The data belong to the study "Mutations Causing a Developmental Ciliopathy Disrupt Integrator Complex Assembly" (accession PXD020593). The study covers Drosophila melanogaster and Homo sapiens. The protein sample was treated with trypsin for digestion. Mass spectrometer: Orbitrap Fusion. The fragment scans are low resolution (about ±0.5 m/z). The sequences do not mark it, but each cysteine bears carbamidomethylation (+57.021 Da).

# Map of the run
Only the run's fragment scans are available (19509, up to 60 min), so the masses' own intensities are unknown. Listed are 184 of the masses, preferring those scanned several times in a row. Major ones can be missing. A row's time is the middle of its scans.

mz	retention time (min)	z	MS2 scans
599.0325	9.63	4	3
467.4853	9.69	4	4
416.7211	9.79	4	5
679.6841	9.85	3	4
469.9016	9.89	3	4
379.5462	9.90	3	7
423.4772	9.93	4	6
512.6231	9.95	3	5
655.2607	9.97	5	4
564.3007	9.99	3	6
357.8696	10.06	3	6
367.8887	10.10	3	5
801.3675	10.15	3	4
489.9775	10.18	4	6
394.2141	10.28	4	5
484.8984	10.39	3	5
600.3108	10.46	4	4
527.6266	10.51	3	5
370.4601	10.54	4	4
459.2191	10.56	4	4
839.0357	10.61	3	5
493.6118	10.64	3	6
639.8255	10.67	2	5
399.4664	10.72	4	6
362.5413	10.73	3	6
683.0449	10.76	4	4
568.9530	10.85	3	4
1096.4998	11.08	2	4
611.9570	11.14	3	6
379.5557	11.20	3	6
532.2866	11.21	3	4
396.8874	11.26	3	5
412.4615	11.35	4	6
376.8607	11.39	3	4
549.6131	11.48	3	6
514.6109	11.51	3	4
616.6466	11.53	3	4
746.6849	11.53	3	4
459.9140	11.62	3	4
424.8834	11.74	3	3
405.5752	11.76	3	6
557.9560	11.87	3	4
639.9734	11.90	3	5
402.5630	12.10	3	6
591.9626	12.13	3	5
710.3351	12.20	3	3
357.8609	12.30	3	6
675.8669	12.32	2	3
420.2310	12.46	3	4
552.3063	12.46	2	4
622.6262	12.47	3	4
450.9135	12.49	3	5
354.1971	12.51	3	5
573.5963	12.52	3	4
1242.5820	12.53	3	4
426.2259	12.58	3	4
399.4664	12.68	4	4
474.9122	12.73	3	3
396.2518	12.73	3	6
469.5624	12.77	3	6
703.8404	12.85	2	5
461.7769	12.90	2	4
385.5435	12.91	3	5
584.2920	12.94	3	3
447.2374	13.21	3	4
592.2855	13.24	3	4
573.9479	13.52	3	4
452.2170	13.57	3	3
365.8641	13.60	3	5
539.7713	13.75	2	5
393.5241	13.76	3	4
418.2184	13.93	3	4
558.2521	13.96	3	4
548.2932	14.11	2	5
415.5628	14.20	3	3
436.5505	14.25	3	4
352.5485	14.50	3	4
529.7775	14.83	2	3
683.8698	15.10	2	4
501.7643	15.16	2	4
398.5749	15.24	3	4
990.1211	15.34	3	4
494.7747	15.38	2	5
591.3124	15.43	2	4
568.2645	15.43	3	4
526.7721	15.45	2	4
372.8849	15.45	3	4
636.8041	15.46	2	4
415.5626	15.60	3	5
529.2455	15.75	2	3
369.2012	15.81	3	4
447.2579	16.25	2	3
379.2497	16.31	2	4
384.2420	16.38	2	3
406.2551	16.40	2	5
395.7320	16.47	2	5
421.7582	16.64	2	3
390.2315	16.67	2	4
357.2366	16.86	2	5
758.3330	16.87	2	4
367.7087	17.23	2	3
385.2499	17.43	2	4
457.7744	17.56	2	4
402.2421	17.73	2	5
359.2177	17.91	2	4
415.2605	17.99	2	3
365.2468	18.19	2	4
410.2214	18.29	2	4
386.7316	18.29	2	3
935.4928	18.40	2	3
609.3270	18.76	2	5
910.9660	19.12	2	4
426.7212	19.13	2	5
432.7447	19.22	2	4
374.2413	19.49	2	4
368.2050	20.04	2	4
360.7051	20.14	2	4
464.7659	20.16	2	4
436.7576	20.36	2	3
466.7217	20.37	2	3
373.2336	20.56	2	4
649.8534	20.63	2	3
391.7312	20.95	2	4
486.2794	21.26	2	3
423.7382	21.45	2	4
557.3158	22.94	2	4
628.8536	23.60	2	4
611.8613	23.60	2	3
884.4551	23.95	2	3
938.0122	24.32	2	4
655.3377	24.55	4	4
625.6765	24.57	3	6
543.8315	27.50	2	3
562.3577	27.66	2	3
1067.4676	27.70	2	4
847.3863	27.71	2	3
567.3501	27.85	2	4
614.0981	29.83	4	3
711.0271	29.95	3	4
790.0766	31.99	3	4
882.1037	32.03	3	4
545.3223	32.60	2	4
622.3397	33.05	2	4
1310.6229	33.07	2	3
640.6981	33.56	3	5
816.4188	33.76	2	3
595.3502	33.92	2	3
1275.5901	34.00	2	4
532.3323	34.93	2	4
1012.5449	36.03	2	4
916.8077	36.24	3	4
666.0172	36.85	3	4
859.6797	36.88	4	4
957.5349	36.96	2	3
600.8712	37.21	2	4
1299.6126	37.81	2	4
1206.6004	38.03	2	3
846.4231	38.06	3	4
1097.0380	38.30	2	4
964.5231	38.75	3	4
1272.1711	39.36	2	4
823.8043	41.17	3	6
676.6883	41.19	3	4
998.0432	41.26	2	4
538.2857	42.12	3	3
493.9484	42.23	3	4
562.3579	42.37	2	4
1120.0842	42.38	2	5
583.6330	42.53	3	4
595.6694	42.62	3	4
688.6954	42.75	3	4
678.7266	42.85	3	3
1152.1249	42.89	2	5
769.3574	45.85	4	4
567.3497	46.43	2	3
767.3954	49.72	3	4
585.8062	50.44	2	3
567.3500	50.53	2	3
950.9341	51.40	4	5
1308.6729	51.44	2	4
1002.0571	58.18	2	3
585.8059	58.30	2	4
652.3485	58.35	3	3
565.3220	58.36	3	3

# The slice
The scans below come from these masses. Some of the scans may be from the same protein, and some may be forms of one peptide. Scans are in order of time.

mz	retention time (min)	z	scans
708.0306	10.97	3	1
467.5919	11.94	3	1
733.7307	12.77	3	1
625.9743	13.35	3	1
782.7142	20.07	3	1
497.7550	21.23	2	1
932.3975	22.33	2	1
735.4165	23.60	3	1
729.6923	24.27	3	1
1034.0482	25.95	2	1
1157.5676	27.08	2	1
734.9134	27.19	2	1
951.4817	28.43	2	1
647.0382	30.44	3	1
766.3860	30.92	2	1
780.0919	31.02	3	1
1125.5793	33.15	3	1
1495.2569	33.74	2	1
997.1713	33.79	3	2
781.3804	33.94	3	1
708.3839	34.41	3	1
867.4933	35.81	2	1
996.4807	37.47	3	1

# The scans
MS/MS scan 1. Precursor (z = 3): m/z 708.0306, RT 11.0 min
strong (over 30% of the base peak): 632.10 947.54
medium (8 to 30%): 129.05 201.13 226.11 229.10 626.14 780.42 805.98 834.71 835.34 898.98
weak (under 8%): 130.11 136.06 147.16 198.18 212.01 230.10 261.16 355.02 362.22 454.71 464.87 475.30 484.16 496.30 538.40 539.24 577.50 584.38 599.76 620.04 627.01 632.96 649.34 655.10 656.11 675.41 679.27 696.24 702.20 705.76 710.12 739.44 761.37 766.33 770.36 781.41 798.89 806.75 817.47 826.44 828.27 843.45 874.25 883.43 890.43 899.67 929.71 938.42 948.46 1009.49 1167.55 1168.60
Best candidate: VEPQEETAAGTTKPAHITNK
Est. probability: 99%
Annotated peaks: y18^3+ (632.10); y18^2+ (947.54); y18-H2O^3+ (626.14); a2 (201.13); y16^2+ (834.71); y7 (780.42); b2 (229.10); y1-H2O (129.05); y17^2+ (898.98); y12^2+ (620.04); y11^2+ (584.38); y3 (362.22); y7 isotope (781.41); y2 (261.16); y11 (1167.55); y9 (1009.49); y4 (475.30); y1 (147.16); y11 isotope (1168.60)

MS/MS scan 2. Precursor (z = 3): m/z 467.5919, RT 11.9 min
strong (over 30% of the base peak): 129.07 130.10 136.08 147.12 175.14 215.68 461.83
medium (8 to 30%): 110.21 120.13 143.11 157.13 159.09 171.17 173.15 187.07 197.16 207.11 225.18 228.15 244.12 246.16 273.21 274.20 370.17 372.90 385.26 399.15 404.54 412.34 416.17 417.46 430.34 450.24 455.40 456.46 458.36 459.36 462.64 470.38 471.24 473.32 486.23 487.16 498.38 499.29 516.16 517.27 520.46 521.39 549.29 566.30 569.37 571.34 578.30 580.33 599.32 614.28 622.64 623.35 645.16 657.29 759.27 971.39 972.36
Best candidate: RLESLQEDVRR
Est. probability: 99%
Annotated peaks: a1 (129.07); y3^2+ (215.68); prec-H2O^3+ (461.83); y1 (175.14); b2^2+ (136.08); b8 (971.39); b4 or b8^2+ (486.23); b5 (599.32); y7^2+ (458.36); y9^2+ (566.30); b8 isotope (972.36); b3 (399.15); y3 (430.34)

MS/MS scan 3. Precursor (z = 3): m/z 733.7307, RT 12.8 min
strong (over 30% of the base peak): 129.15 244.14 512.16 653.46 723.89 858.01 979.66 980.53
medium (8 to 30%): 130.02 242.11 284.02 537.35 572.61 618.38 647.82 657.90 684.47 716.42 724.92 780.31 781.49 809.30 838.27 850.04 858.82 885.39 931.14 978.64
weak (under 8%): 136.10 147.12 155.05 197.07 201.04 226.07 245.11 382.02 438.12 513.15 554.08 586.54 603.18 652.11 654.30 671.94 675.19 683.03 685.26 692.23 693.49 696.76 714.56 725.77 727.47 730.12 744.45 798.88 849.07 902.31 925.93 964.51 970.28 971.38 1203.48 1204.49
Best candidate: LKPGEIDPNPETKPARPDPK
Est. probability: 99%
Annotated peaks: y1-H2O (129.15); y18^2+ (979.66); y2 (244.14); y18^3+ (653.46); y13^2+ (723.89); b2 (242.11); b18^2+ (978.64); y14^2+ (781.49); y7 (780.31); y11^2+ (618.38); y17^2+ (931.14); y15^2+ (838.27); y1 (147.12); y12^2+ (675.19); y16^2+ (902.31); b9 (964.51); y2-H2O (226.07); y4-H2O (438.12)

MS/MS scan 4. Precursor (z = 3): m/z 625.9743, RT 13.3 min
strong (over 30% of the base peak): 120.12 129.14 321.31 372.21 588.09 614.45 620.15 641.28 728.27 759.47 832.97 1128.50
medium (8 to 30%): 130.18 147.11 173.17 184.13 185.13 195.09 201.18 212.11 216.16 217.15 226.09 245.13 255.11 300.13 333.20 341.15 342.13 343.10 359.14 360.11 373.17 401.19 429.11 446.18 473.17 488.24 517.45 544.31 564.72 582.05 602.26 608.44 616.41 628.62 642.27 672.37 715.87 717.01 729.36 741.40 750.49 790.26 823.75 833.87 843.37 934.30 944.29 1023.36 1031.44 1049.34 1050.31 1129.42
Best candidate: NPFSSSKPSTDSPATPGAK
Est. probability: 99%
Annotated peaks: y16^2+ (759.47); y4 (372.21); y1-H2O (129.14); y12 (1128.50); y7 (641.28); y17^2+ (832.97); y18^3+ (588.09); y7^2+ (321.31); y8 (728.27); immonium F (120.12); b3-NH3 (342.13); y15^2+ (715.87); y12 isotope (1129.42); y12^2+ (564.72); b2 (212.11); b3 (359.14); y16-H2O^2+ (750.49); y5 or y10^2+ (473.17); y7 isotope (642.27); b3-H2O (341.15); y6 (544.31); a2 (184.13); y9 (843.37); y1 (147.11); y4 isotope (373.17); y8 isotope (729.36); y14^2+ (672.37); b4 (446.18); y11 (1031.44); b6-H2O (602.26); y10 (944.29); b4-NH3 (429.11); b10^2+ (517.45)

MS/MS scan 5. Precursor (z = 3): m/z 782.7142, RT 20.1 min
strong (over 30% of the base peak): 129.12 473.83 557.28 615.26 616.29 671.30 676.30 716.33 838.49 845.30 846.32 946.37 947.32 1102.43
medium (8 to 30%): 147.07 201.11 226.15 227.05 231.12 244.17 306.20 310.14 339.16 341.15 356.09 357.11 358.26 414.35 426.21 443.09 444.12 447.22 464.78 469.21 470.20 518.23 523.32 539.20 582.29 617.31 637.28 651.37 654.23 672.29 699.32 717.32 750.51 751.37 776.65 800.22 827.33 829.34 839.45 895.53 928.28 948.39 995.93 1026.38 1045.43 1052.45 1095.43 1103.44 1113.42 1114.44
Best candidate: DKLSINPEESMGVTETPAHYK
Est. probability: 99%
Annotated peaks: y8 (946.37); y5 (615.26); y8 isotope (947.32); y6 (716.33); y10 (1102.43); y15^2+ (838.49); y7 (845.30); y1-H2O (129.12); b6 (671.30); y5 isotope (616.29); b5 or b10^2+ (557.28); y8^2+ (473.83); y10 isotope (1103.44); y6 isotope (717.32); b2 (244.17); y3 (447.22); b2-H2O (226.15); b6 isotope (672.29); y7-H2O (827.33); y16^2+ (895.53); b10 (1113.42); b3-H2O (339.16); b10-H2O (1095.43); b10 isotope (1114.44); prec-H2O^3+ (776.65); y1 (147.07); b9 (1026.38); y9 (1045.43); y9^2+ (523.32); y2 (310.14); b12^2+ (651.37); b14^2+ or b7-NH3 (751.37); y19^2+ (1052.45); y18^2+ (995.93); y4 (518.23); y6-NH3 (699.32); b4-H2O (426.21)

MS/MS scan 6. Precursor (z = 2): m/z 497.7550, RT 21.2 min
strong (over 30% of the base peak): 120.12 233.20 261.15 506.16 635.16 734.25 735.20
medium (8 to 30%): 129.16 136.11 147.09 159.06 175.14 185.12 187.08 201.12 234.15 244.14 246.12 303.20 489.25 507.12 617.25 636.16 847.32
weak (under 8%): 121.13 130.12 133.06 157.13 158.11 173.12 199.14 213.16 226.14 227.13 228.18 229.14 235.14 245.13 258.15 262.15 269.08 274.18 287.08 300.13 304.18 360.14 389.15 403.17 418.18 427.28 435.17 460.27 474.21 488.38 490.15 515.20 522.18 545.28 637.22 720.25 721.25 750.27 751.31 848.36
Best candidate: FLVEAMER
Est. probability: 99%
Annotated peaks: y6 (734.25); a2 (233.20); y5 (635.16); b2 (261.15); y6 isotope (735.20); y4 (506.16); y1 (175.14); y5 isotope (636.16); y7 (847.32); y4 isotope (507.12); y5-H2O (617.25); y3 (435.17); y7 isotope (848.36); y1-H2O (157.13); y2-NH3 (287.08); y3-NH3 (418.18); b3 (360.14)

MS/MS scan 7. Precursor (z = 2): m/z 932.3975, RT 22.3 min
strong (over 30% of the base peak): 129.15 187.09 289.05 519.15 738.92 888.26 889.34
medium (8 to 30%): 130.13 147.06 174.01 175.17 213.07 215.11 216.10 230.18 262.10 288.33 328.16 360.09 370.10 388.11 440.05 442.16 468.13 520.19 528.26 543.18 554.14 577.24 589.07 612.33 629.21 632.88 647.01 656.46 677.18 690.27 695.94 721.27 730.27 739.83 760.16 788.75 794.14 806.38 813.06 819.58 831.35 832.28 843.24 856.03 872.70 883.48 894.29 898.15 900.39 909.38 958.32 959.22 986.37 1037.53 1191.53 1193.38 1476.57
Best candidate: [Acetyl]-MDVPDDNFGPSKPCDK
Est. probability: 99%
Annotated peaks: y13^2+ (738.92); b2 (289.05); y4 (519.15); y8 (888.26); y1-H2O (129.15); a3 (360.09); y7 (831.35); b1 (174.01); b3-H2O (370.10); y4 isotope (520.19); b3 (388.11); y2 (262.10); y11^2+ (632.88); b8-H2O (958.32); y1 (147.06); y12^2+ (690.27); y7 isotope (832.28); y13 (1476.57)

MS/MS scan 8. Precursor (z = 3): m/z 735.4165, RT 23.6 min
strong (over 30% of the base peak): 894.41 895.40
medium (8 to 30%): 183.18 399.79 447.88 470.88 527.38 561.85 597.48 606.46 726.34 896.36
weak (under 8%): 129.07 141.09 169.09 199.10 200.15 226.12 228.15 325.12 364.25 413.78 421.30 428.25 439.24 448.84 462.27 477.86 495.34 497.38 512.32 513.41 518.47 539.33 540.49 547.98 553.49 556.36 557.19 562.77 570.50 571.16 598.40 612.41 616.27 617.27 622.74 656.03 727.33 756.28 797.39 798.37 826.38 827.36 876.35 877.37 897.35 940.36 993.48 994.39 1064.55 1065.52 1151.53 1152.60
Best candidate: no confident match

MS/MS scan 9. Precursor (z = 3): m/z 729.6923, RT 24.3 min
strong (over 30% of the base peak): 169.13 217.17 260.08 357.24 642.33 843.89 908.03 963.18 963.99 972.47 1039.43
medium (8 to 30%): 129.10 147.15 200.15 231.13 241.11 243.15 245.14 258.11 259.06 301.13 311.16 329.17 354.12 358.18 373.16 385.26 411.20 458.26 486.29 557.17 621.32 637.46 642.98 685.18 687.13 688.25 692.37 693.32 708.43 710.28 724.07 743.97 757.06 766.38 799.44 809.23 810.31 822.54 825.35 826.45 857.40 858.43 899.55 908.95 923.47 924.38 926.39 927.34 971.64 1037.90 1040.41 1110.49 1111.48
Best candidate: IMQEAQNMMALTHTETPLK
Est. probability: 99%
Annotated peaks: a2 (217.17); y3 (357.24); y16^2+ (908.03); y15^2+ (843.89); y2 (260.08); y9 (1039.43); y17^2+ (972.47); y8 (926.39); y10 (1110.49); y1 (147.15); y13^2+ (743.97); y6 (688.25); b2 (245.14); b3 (373.16); y9 isotope (1040.41); y4 (458.26); y7 (825.35); y18^2+ (1037.90); y10 isotope (1111.48); y11^2+ (621.32); y3 isotope (358.18); y8 isotope (927.34)

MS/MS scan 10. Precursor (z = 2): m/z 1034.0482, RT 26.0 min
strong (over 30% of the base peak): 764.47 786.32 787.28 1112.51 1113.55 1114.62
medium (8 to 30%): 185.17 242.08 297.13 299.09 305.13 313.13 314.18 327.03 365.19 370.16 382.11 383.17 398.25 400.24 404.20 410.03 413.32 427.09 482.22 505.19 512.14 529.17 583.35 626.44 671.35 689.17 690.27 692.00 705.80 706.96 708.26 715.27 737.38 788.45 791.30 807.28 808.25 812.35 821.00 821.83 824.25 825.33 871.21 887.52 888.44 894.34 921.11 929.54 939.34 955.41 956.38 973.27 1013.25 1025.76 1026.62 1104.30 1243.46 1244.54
Best candidate: AGLANPSNVMPQTPALTVTGK
Est. probability: 99%
Annotated peaks: y11 (1112.51); y8 (786.32); y16^2+ (821.00); b3 (242.08); b8-NH3 (708.26); b9 (824.25); b5 (427.09); y9 (887.52); b10 (955.41); b9-NH3 (807.28); b5-NH3 (410.03); y3 (305.13); y12 (1243.46); y12 isotope (1244.54); b9 isotope (825.33); y7 (689.17); y5 (505.19); y9 isotope (888.44); y7-H2O (671.35); b4 (313.13); y4 (404.20)

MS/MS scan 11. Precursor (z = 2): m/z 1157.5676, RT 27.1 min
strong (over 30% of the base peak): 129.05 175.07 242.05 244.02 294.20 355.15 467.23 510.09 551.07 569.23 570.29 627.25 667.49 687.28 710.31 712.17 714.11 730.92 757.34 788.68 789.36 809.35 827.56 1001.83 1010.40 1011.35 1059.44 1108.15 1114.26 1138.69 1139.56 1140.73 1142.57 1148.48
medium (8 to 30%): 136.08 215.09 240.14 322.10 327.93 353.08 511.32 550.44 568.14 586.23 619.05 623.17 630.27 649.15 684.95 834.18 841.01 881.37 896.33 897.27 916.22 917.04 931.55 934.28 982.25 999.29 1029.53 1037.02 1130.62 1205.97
Best candidate: QLQDTYGQIEQNSVSLSTFR
Est. probability: 99%
Annotated peaks: prec-H2O^2+ (1148.48); y6 (710.31); y10 (1138.69); y4 (510.09); y9 (1010.40); y10 isotope (1139.56); y1 (175.07); y7 (809.35); b2 (242.05); b4-H2O (467.23); y9 isotope (1011.35); b5-H2O (568.14); b8 (934.28); y5 (623.17); b3-NH3 (353.08); b9-H2O (1029.53); y8 (896.33); b8-H2O (916.22); b5 (586.23); y2 (322.10); y18^2+ (1037.02); immonium Y (136.08)

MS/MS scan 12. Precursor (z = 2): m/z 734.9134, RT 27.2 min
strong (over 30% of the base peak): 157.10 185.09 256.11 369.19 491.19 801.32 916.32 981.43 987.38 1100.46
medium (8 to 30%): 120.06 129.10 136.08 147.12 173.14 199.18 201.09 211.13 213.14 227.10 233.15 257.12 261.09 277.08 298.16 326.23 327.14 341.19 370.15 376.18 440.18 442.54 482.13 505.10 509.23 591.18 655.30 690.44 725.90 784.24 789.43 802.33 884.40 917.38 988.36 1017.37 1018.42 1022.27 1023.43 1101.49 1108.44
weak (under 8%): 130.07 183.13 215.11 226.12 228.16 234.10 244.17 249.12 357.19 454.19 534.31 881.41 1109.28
Best candidate: AIAIIADPIGCNLK
Est. probability: 99%
Annotated peaks: y7 (801.32); b3 (256.11); b2 (185.09); y9 (987.38); y10 (1100.46); b4 (369.19); a2 (157.10); y8 (916.32); a4 (341.19); y7 isotope (802.33); y9 isotope (988.36); y5 (591.18); y10 isotope (1101.49); y1-H2O (129.10); y8 isotope (917.38); prec-H2O^2+ (725.90); b4 isotope (370.15); y1 (147.12); b5 (482.13); y3-NH3 (357.19); a5 (454.19); y4 (534.31)

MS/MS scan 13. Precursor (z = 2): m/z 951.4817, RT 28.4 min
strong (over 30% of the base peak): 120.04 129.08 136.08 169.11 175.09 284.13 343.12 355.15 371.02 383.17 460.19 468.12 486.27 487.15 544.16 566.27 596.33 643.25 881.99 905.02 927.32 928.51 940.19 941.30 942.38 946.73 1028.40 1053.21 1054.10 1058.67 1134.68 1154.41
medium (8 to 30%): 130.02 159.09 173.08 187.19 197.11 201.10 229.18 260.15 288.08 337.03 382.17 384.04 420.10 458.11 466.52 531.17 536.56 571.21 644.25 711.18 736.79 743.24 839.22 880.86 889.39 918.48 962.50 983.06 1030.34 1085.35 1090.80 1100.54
Best candidate: PVSMAVCETANVVNAALR
Est. probability: 98%
Annotated peaks: b5 (486.27); a2 (169.11); y1 (175.09); b3 (284.13); y6 (643.25); prec-H2O^2+ (942.38); y10 (1028.40); b5-H2O (468.12); y9 (927.32); y5 (544.16); b2 (197.11); a5 (458.11); y2 (288.08)

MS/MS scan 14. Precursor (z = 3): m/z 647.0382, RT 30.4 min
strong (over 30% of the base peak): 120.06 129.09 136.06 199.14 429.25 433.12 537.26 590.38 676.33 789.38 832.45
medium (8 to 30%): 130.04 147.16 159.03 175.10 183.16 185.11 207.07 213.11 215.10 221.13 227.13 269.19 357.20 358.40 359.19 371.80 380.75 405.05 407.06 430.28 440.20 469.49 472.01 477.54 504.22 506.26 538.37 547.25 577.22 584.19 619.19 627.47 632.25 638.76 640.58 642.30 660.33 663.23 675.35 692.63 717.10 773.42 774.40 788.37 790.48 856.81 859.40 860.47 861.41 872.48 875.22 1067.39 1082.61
Best candidate: THHEGTPPPLVLLSLLSK
Est. probability: 99%
Annotated peaks: b8^2+ (429.25); y1-H2O (129.09); b2^2+ (120.06); y11^2+ (590.38); y1 (147.16); b6 (663.23); b7^2+ (380.75); y6 (660.33); y7 (773.42); b2-H2O (221.13); y5 (547.25); y6-H2O (642.30); y8 (872.48); y10 (1082.61); b11^2+ (584.19); b12^2+ (640.58); b10 (1067.39); y12^2+ (638.76); b9^2+ (477.54)

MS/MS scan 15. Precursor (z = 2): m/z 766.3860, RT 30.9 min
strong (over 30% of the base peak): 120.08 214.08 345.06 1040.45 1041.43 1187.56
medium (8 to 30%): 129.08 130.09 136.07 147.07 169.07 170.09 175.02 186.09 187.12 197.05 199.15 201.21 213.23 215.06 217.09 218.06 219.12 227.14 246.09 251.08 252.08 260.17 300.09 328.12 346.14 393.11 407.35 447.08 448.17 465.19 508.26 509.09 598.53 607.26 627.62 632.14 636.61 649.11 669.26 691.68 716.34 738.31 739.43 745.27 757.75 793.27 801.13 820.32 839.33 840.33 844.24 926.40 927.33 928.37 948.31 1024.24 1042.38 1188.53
Best candidate: VNMFNSTMVTFLK
Est. probability: 99%
Annotated peaks: b2 (214.08); y9 (1040.45); immonium F (120.08); y9 isotope (1041.43); b3 (345.06); y10 (1187.56); y1-H2O (129.08); y4 (508.26); y10 isotope (1188.53); y8 (926.40); y1 (147.07); b2-NH3 (197.05); y6 (738.31); y2 (260.17); b3-NH3 (328.12); y5 (607.26); y7 (839.33); a2 (186.09); y6 isotope (739.43)

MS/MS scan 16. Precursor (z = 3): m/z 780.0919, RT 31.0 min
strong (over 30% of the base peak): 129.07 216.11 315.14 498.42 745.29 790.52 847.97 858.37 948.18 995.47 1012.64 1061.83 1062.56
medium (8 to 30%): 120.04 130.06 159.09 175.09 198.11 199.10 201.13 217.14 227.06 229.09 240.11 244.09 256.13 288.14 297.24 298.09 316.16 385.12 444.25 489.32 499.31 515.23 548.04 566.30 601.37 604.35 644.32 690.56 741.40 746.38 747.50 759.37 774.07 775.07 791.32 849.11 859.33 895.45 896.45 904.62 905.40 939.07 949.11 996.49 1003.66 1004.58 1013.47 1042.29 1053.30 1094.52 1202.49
Best candidate: SKVESLDSLGDLVHLTELNIR
Est. probability: 99%
Annotated peaks: y19^2+ (1062.56); y18^2+ (1012.64); b2 (216.11); y8 (995.47); y17^2+ (948.18); y6 (745.29); y13^3+ or y8^2+ (498.42); y7 (858.37); y15^2+ or b16^2+ (847.97); b3 (315.14); y14^2+ (790.52); y8 isotope (996.49); y6 isotope (746.38); y16^2+ (904.62); y7 isotope (859.33); y5 or b6 (644.32); y4 (515.23); prec-H2O^3+ (774.07); y12^2+ (690.56); y10^2+ (604.35); y9 (1094.52); b4 (444.25); y3-NH3 (385.12); y1 (175.09); b2-H2O (198.11); y16-H2O^2+ (895.45); y2 (288.14); y17-H2O^2+ (939.07); b7 (759.37); b11^2+ (566.30)

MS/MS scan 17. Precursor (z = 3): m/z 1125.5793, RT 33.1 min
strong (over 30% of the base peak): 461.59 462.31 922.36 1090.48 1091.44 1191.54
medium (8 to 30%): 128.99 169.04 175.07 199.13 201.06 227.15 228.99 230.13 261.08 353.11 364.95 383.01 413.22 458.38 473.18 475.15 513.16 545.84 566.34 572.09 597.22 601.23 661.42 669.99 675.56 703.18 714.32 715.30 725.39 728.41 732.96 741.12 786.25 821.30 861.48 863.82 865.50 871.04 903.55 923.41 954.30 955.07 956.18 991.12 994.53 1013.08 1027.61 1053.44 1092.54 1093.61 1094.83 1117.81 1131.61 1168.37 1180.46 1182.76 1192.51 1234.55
Best candidate: MEVDDVVDLSLGSGRDPALTITPAPPPAALSNR
Est. probability: 90%
Annotated peaks: y11 (1090.48); y11 isotope (1091.44); y9 (922.36); y9^2+ (461.59); y12 (1191.54); y12 isotope (1192.51); y9 isotope (923.41); y11^2+ (545.84); y24^2+ (1180.46); b2 (261.08); y8^2+ (413.22); b4 (475.15); y7 (728.41); y1 (175.07); b5-H2O (572.09)

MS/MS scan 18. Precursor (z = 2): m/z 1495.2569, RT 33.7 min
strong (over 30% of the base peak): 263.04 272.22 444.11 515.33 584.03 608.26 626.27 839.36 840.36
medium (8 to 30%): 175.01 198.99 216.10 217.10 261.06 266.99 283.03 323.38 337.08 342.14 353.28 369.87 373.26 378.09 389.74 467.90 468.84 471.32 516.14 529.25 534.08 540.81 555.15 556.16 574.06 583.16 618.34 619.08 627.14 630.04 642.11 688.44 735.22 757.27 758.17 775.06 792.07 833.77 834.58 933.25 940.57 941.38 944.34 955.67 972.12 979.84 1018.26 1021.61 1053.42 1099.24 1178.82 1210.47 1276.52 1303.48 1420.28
Best candidate: EIAGESGIETTDALLADYSITPQVAATPR
Est. probability: 90%
Annotated peaks: y8 (839.36); y8 isotope (840.36); y4 (444.11); b7-H2O (626.27); y5 (515.33); y2 (272.22); y9 (940.57); y3 (373.26); y1 (175.01); b4-H2O (353.28); b7-H2O isotope (627.14); b8 (757.27)

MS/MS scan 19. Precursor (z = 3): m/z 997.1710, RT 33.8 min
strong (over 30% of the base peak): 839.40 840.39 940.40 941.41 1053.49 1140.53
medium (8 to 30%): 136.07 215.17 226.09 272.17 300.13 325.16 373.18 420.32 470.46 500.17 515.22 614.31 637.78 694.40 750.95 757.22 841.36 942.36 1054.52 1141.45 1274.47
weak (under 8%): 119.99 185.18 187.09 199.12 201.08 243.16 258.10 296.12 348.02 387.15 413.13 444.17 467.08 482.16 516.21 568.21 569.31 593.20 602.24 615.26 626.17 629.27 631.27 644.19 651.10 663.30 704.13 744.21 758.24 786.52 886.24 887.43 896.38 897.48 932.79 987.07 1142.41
The same neutral mass as scan 18, in a different charge state and at about the same time. Shared peaks include scan 18's b8, y2, y3, y4, y5, y8 and y9.
Best candidate: EIAGESGIETTDALLADYSITPQVAATPR
Est. probability: 99%
Annotated peaks: y8 (839.40); y9 (940.40); y8 isotope (840.39); y10 (1053.49); y9 isotope (941.41); y11 (1140.53); y2 (272.17); b13^2+ (637.78); immonium Y (136.07); y10 isotope (1054.52); y5 (515.22); b15^2+ (750.95); b14^2+ (694.40); y11 isotope (1141.45); y3 (373.18); y8^2+ (420.32); y6 (614.31); a2 (215.17); b2-NH3 (226.09); b5 (500.17); b8 (757.22); b13 (1274.47); b2 (243.16); y4 (444.17); b9 (886.24); b5-H2O (482.16); b3-H2O (296.12); y5 isotope (516.21); y3^2+ (187.09); b7-H2O (626.17); b16^2+ (786.52); y5^2+ (258.10); b7 (644.19); b8 isotope (758.24); y6 isotope (615.26)

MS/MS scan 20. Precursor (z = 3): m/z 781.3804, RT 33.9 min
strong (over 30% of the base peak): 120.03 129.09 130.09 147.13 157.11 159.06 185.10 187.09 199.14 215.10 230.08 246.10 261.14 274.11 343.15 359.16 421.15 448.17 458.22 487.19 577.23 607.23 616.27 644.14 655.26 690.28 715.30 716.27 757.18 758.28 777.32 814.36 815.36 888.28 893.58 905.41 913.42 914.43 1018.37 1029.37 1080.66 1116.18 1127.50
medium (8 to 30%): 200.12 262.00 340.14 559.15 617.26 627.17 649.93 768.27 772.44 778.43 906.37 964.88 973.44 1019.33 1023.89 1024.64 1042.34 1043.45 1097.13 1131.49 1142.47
Best candidate: NDEVDAIEDDVDVVVVEGSPVK
Est. probability: 99%
Annotated peaks: y8 (814.36); y7 (715.30); y3 (343.15); y6 (616.27); y5 (487.19); y9 (913.42); y8 isotope (815.36); y2 (246.10); b3 (359.16); y1 (147.13); b7 (757.18); y11 (1127.50); b4 (458.22); y7 isotope (716.27); b2 (230.08); b6 (644.14); b6-NH3 (627.17); y6 isotope (617.26)

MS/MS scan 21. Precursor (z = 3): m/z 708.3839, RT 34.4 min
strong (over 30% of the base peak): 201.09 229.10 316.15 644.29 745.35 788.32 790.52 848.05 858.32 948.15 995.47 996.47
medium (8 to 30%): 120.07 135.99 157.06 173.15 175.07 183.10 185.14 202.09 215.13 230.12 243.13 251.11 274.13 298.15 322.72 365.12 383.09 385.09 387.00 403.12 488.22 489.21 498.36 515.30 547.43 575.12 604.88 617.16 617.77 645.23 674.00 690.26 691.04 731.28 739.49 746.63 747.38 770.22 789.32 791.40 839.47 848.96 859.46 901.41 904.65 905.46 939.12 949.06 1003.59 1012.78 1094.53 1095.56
Against scan 16, this peptide measures about 215.12 Da lighter. Shared peaks include scan 16's y6, y7, y8, y9, y14^2+, y16^2+, y17^2+ and y18^2+. Moved by the same mass: scan 16's b4 to 229.10 (b2 here).
Best candidate: VESLDSLGDLVHLTELNIR
Est. probability: 99%
Annotated peaks: y17^2+ (948.15); a2 (201.09); b2 (229.10); y15^2+ (848.05); y8 (995.47); y14^2+ (790.52); y5 (644.29); y6 (745.35); b3 (316.15); y7 (858.32); y8 isotope (996.47); y12^2+ or b13^2+ (690.26); b3-H2O (298.15); y5 isotope (645.23); y18^2+ (1012.78); b14-H2O^2+ (731.28); y7 isotope (859.46); y16^2+ (904.65); y5^2+ (322.72); y1 (175.07); y9 (1094.53); y9 isotope (1095.56); y4 (515.30); y1-H2O (157.06); y17-H2O^2+ (939.12)

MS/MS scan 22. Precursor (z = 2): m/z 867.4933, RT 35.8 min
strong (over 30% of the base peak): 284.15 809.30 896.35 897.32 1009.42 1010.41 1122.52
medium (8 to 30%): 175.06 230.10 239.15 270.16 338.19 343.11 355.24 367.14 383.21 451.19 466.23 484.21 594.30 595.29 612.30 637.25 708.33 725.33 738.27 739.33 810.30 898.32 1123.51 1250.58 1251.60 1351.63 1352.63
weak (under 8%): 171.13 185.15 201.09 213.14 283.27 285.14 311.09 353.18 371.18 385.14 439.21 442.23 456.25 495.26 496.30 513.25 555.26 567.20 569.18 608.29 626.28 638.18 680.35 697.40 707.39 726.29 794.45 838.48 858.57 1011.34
Best candidate: LGLVTQLLSATGELYR
Est. probability: 99%
Annotated peaks: y8 (896.35); y9 (1009.42); y10 (1122.52); b3 (284.15); y7 (809.30); y9 isotope (1010.41); y8 isotope (897.32); y6 (738.27); y5 (637.25); y10 isotope (1123.51); a4 (355.24); y12 (1351.63); y11 (1250.58); b6 (612.30); b4 (383.21); b7 (725.33); y2 (338.19); y3 (451.19); b5-H2O (466.23); y6 isotope (739.33); y12 isotope (1352.63); y1 (175.06); y11 isotope (1251.60); y7 isotope (810.30); b6-H2O (594.30); b7-NH3 (708.33); b5 (484.21); a5 (456.25); b7 isotope (726.29); b2 (171.13); b7-H2O (707.39); y9-H2O^2+ (496.30); prec-H2O^2+ (858.57); y5 isotope (638.18); a7 (697.40); b8 (838.48)

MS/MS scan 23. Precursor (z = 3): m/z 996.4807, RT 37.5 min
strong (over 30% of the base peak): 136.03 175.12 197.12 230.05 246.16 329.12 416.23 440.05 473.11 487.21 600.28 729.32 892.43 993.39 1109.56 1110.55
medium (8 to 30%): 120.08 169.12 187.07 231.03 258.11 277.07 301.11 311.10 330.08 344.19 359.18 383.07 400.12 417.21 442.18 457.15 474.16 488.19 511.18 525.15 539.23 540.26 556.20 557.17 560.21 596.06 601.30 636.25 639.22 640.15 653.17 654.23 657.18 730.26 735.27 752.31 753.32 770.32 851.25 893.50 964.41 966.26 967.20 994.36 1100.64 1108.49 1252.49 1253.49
Best candidate: DNVAGVTLPVFESYQDGSDTYELAGLAR
Est. probability: 99%
Annotated peaks: b2 (230.05); y4 (416.23); b3 (329.12); y5 (487.21); y20^2+ (1109.56); y7 (729.32); y2 (246.16); y6 (600.28); y8 (892.43); y9 (993.39); y1 (175.12); immonium Y (136.03); b6 (556.20); b8-NH3 (753.32); b8-H2O (752.31); b6-NH3 (539.23); y9 isotope (994.36); b8 (770.32); y12 (1252.49); y4 isotope (417.21); y5 isotope (488.19); y10 (1108.49); b5 (457.15); y8 isotope (893.50); b7-H2O (639.22); b4 (400.12); y20-H2O^2+ (1100.64); y12 isotope (1253.49); b3-H2O (311.10); y7 isotope (730.26); b7 (657.18); a3 (301.11); immonium F (120.08); y3 (359.18); b4-NH3 (383.07); b6 isotope (557.17)

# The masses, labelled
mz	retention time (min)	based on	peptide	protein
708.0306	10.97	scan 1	VEPQEETAAGTTKPAHITNK	LD23158p (Q9VYW5)
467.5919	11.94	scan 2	RLESLQEDVRR	Cdc5
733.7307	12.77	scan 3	LKPGEIDPNPETKPARPDPK	Cdc5
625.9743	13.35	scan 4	NPFSSSKPSTDSPATPGAK	scny
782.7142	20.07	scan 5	DKLSINPEESMGVTETPAHYK	Cdc5
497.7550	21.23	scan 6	FLVEAMER	scny
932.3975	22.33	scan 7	[Acetyl]-MDVPDDNFGPSKPCDK	LD23158p (Q9VYW5)
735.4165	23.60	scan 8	not assigned	-
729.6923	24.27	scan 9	IMQEAQNMMALTHTETPLK	Cdc5
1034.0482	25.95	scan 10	AGLANPSNVMPQTPALTVTGK	LD23158p (Q9VYW5)
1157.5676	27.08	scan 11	QLQDTYGQIEQNSVSLSTFR	Cdc5
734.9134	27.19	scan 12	AIAIIADPIGCNLK	LD23158p (Q9VYW5)
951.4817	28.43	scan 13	PVSMAVCETANVVNAALR	scny
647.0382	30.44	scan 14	THHEGTPPPLVLLSLLSK	LP20791p (Q9VL73)
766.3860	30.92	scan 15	VNMFNSTMVTFLK	LD23158p (Q9VYW5)
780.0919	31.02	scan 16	SKVESLDSLGDLVHLTELNIR	LD23158p (Q9VYW5)
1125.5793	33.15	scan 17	MEVDDVVDLSLGSGRDPALTITPAPPPAALSNR	simj
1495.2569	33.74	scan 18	EIAGESGIETTDALLADYSITPQVAATPR	Cdc5
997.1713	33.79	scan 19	EIAGESGIETTDALLADYSITPQVAATPR	Cdc5
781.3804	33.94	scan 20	NDEVDAIEDDVDVVVVEGSPVK	scny
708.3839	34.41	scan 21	VESLDSLGDLVHLTELNIR	LD23158p (Q9VYW5)
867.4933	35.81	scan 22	LGLVTQLLSATGELYR	LD23158p (Q9VYW5)
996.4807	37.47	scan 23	DNVAGVTLPVFESYQDGSDTYELAGLAR	Vha36-1

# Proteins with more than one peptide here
- Scans 1, 7, 10, 12, 15, 16, 21 and 22: 8 peptides of LD23158p (Dmel\CG2247, Q9VYW5, Drosophila melanogaster). These scans cover residues 1-16, 207-226, 423-443, 598-611, 792-812, 948-963 and 1029-1041 of its 1048 residues.
- Scans 2, 3, 5, 9, 11, 18 and 19: 6 peptides of Cell division cycle 5, isoform A (Cdc5, Q9W0R0, Drosophila melanogaster). These scans cover residues 123-142, 318-346, 355-373, 449-469, 727-746 and 759-769 of its 814 residues.
- Scans 4, 6, 13 and 20: 4 peptides of Ubiquitin carboxyl-terminal hydrolase 36 (scny, Q9VRP5, Drosophila melanogaster). These scans cover residues 2-19, 268-275, 801-822 and 832-850 of its 1038 residues.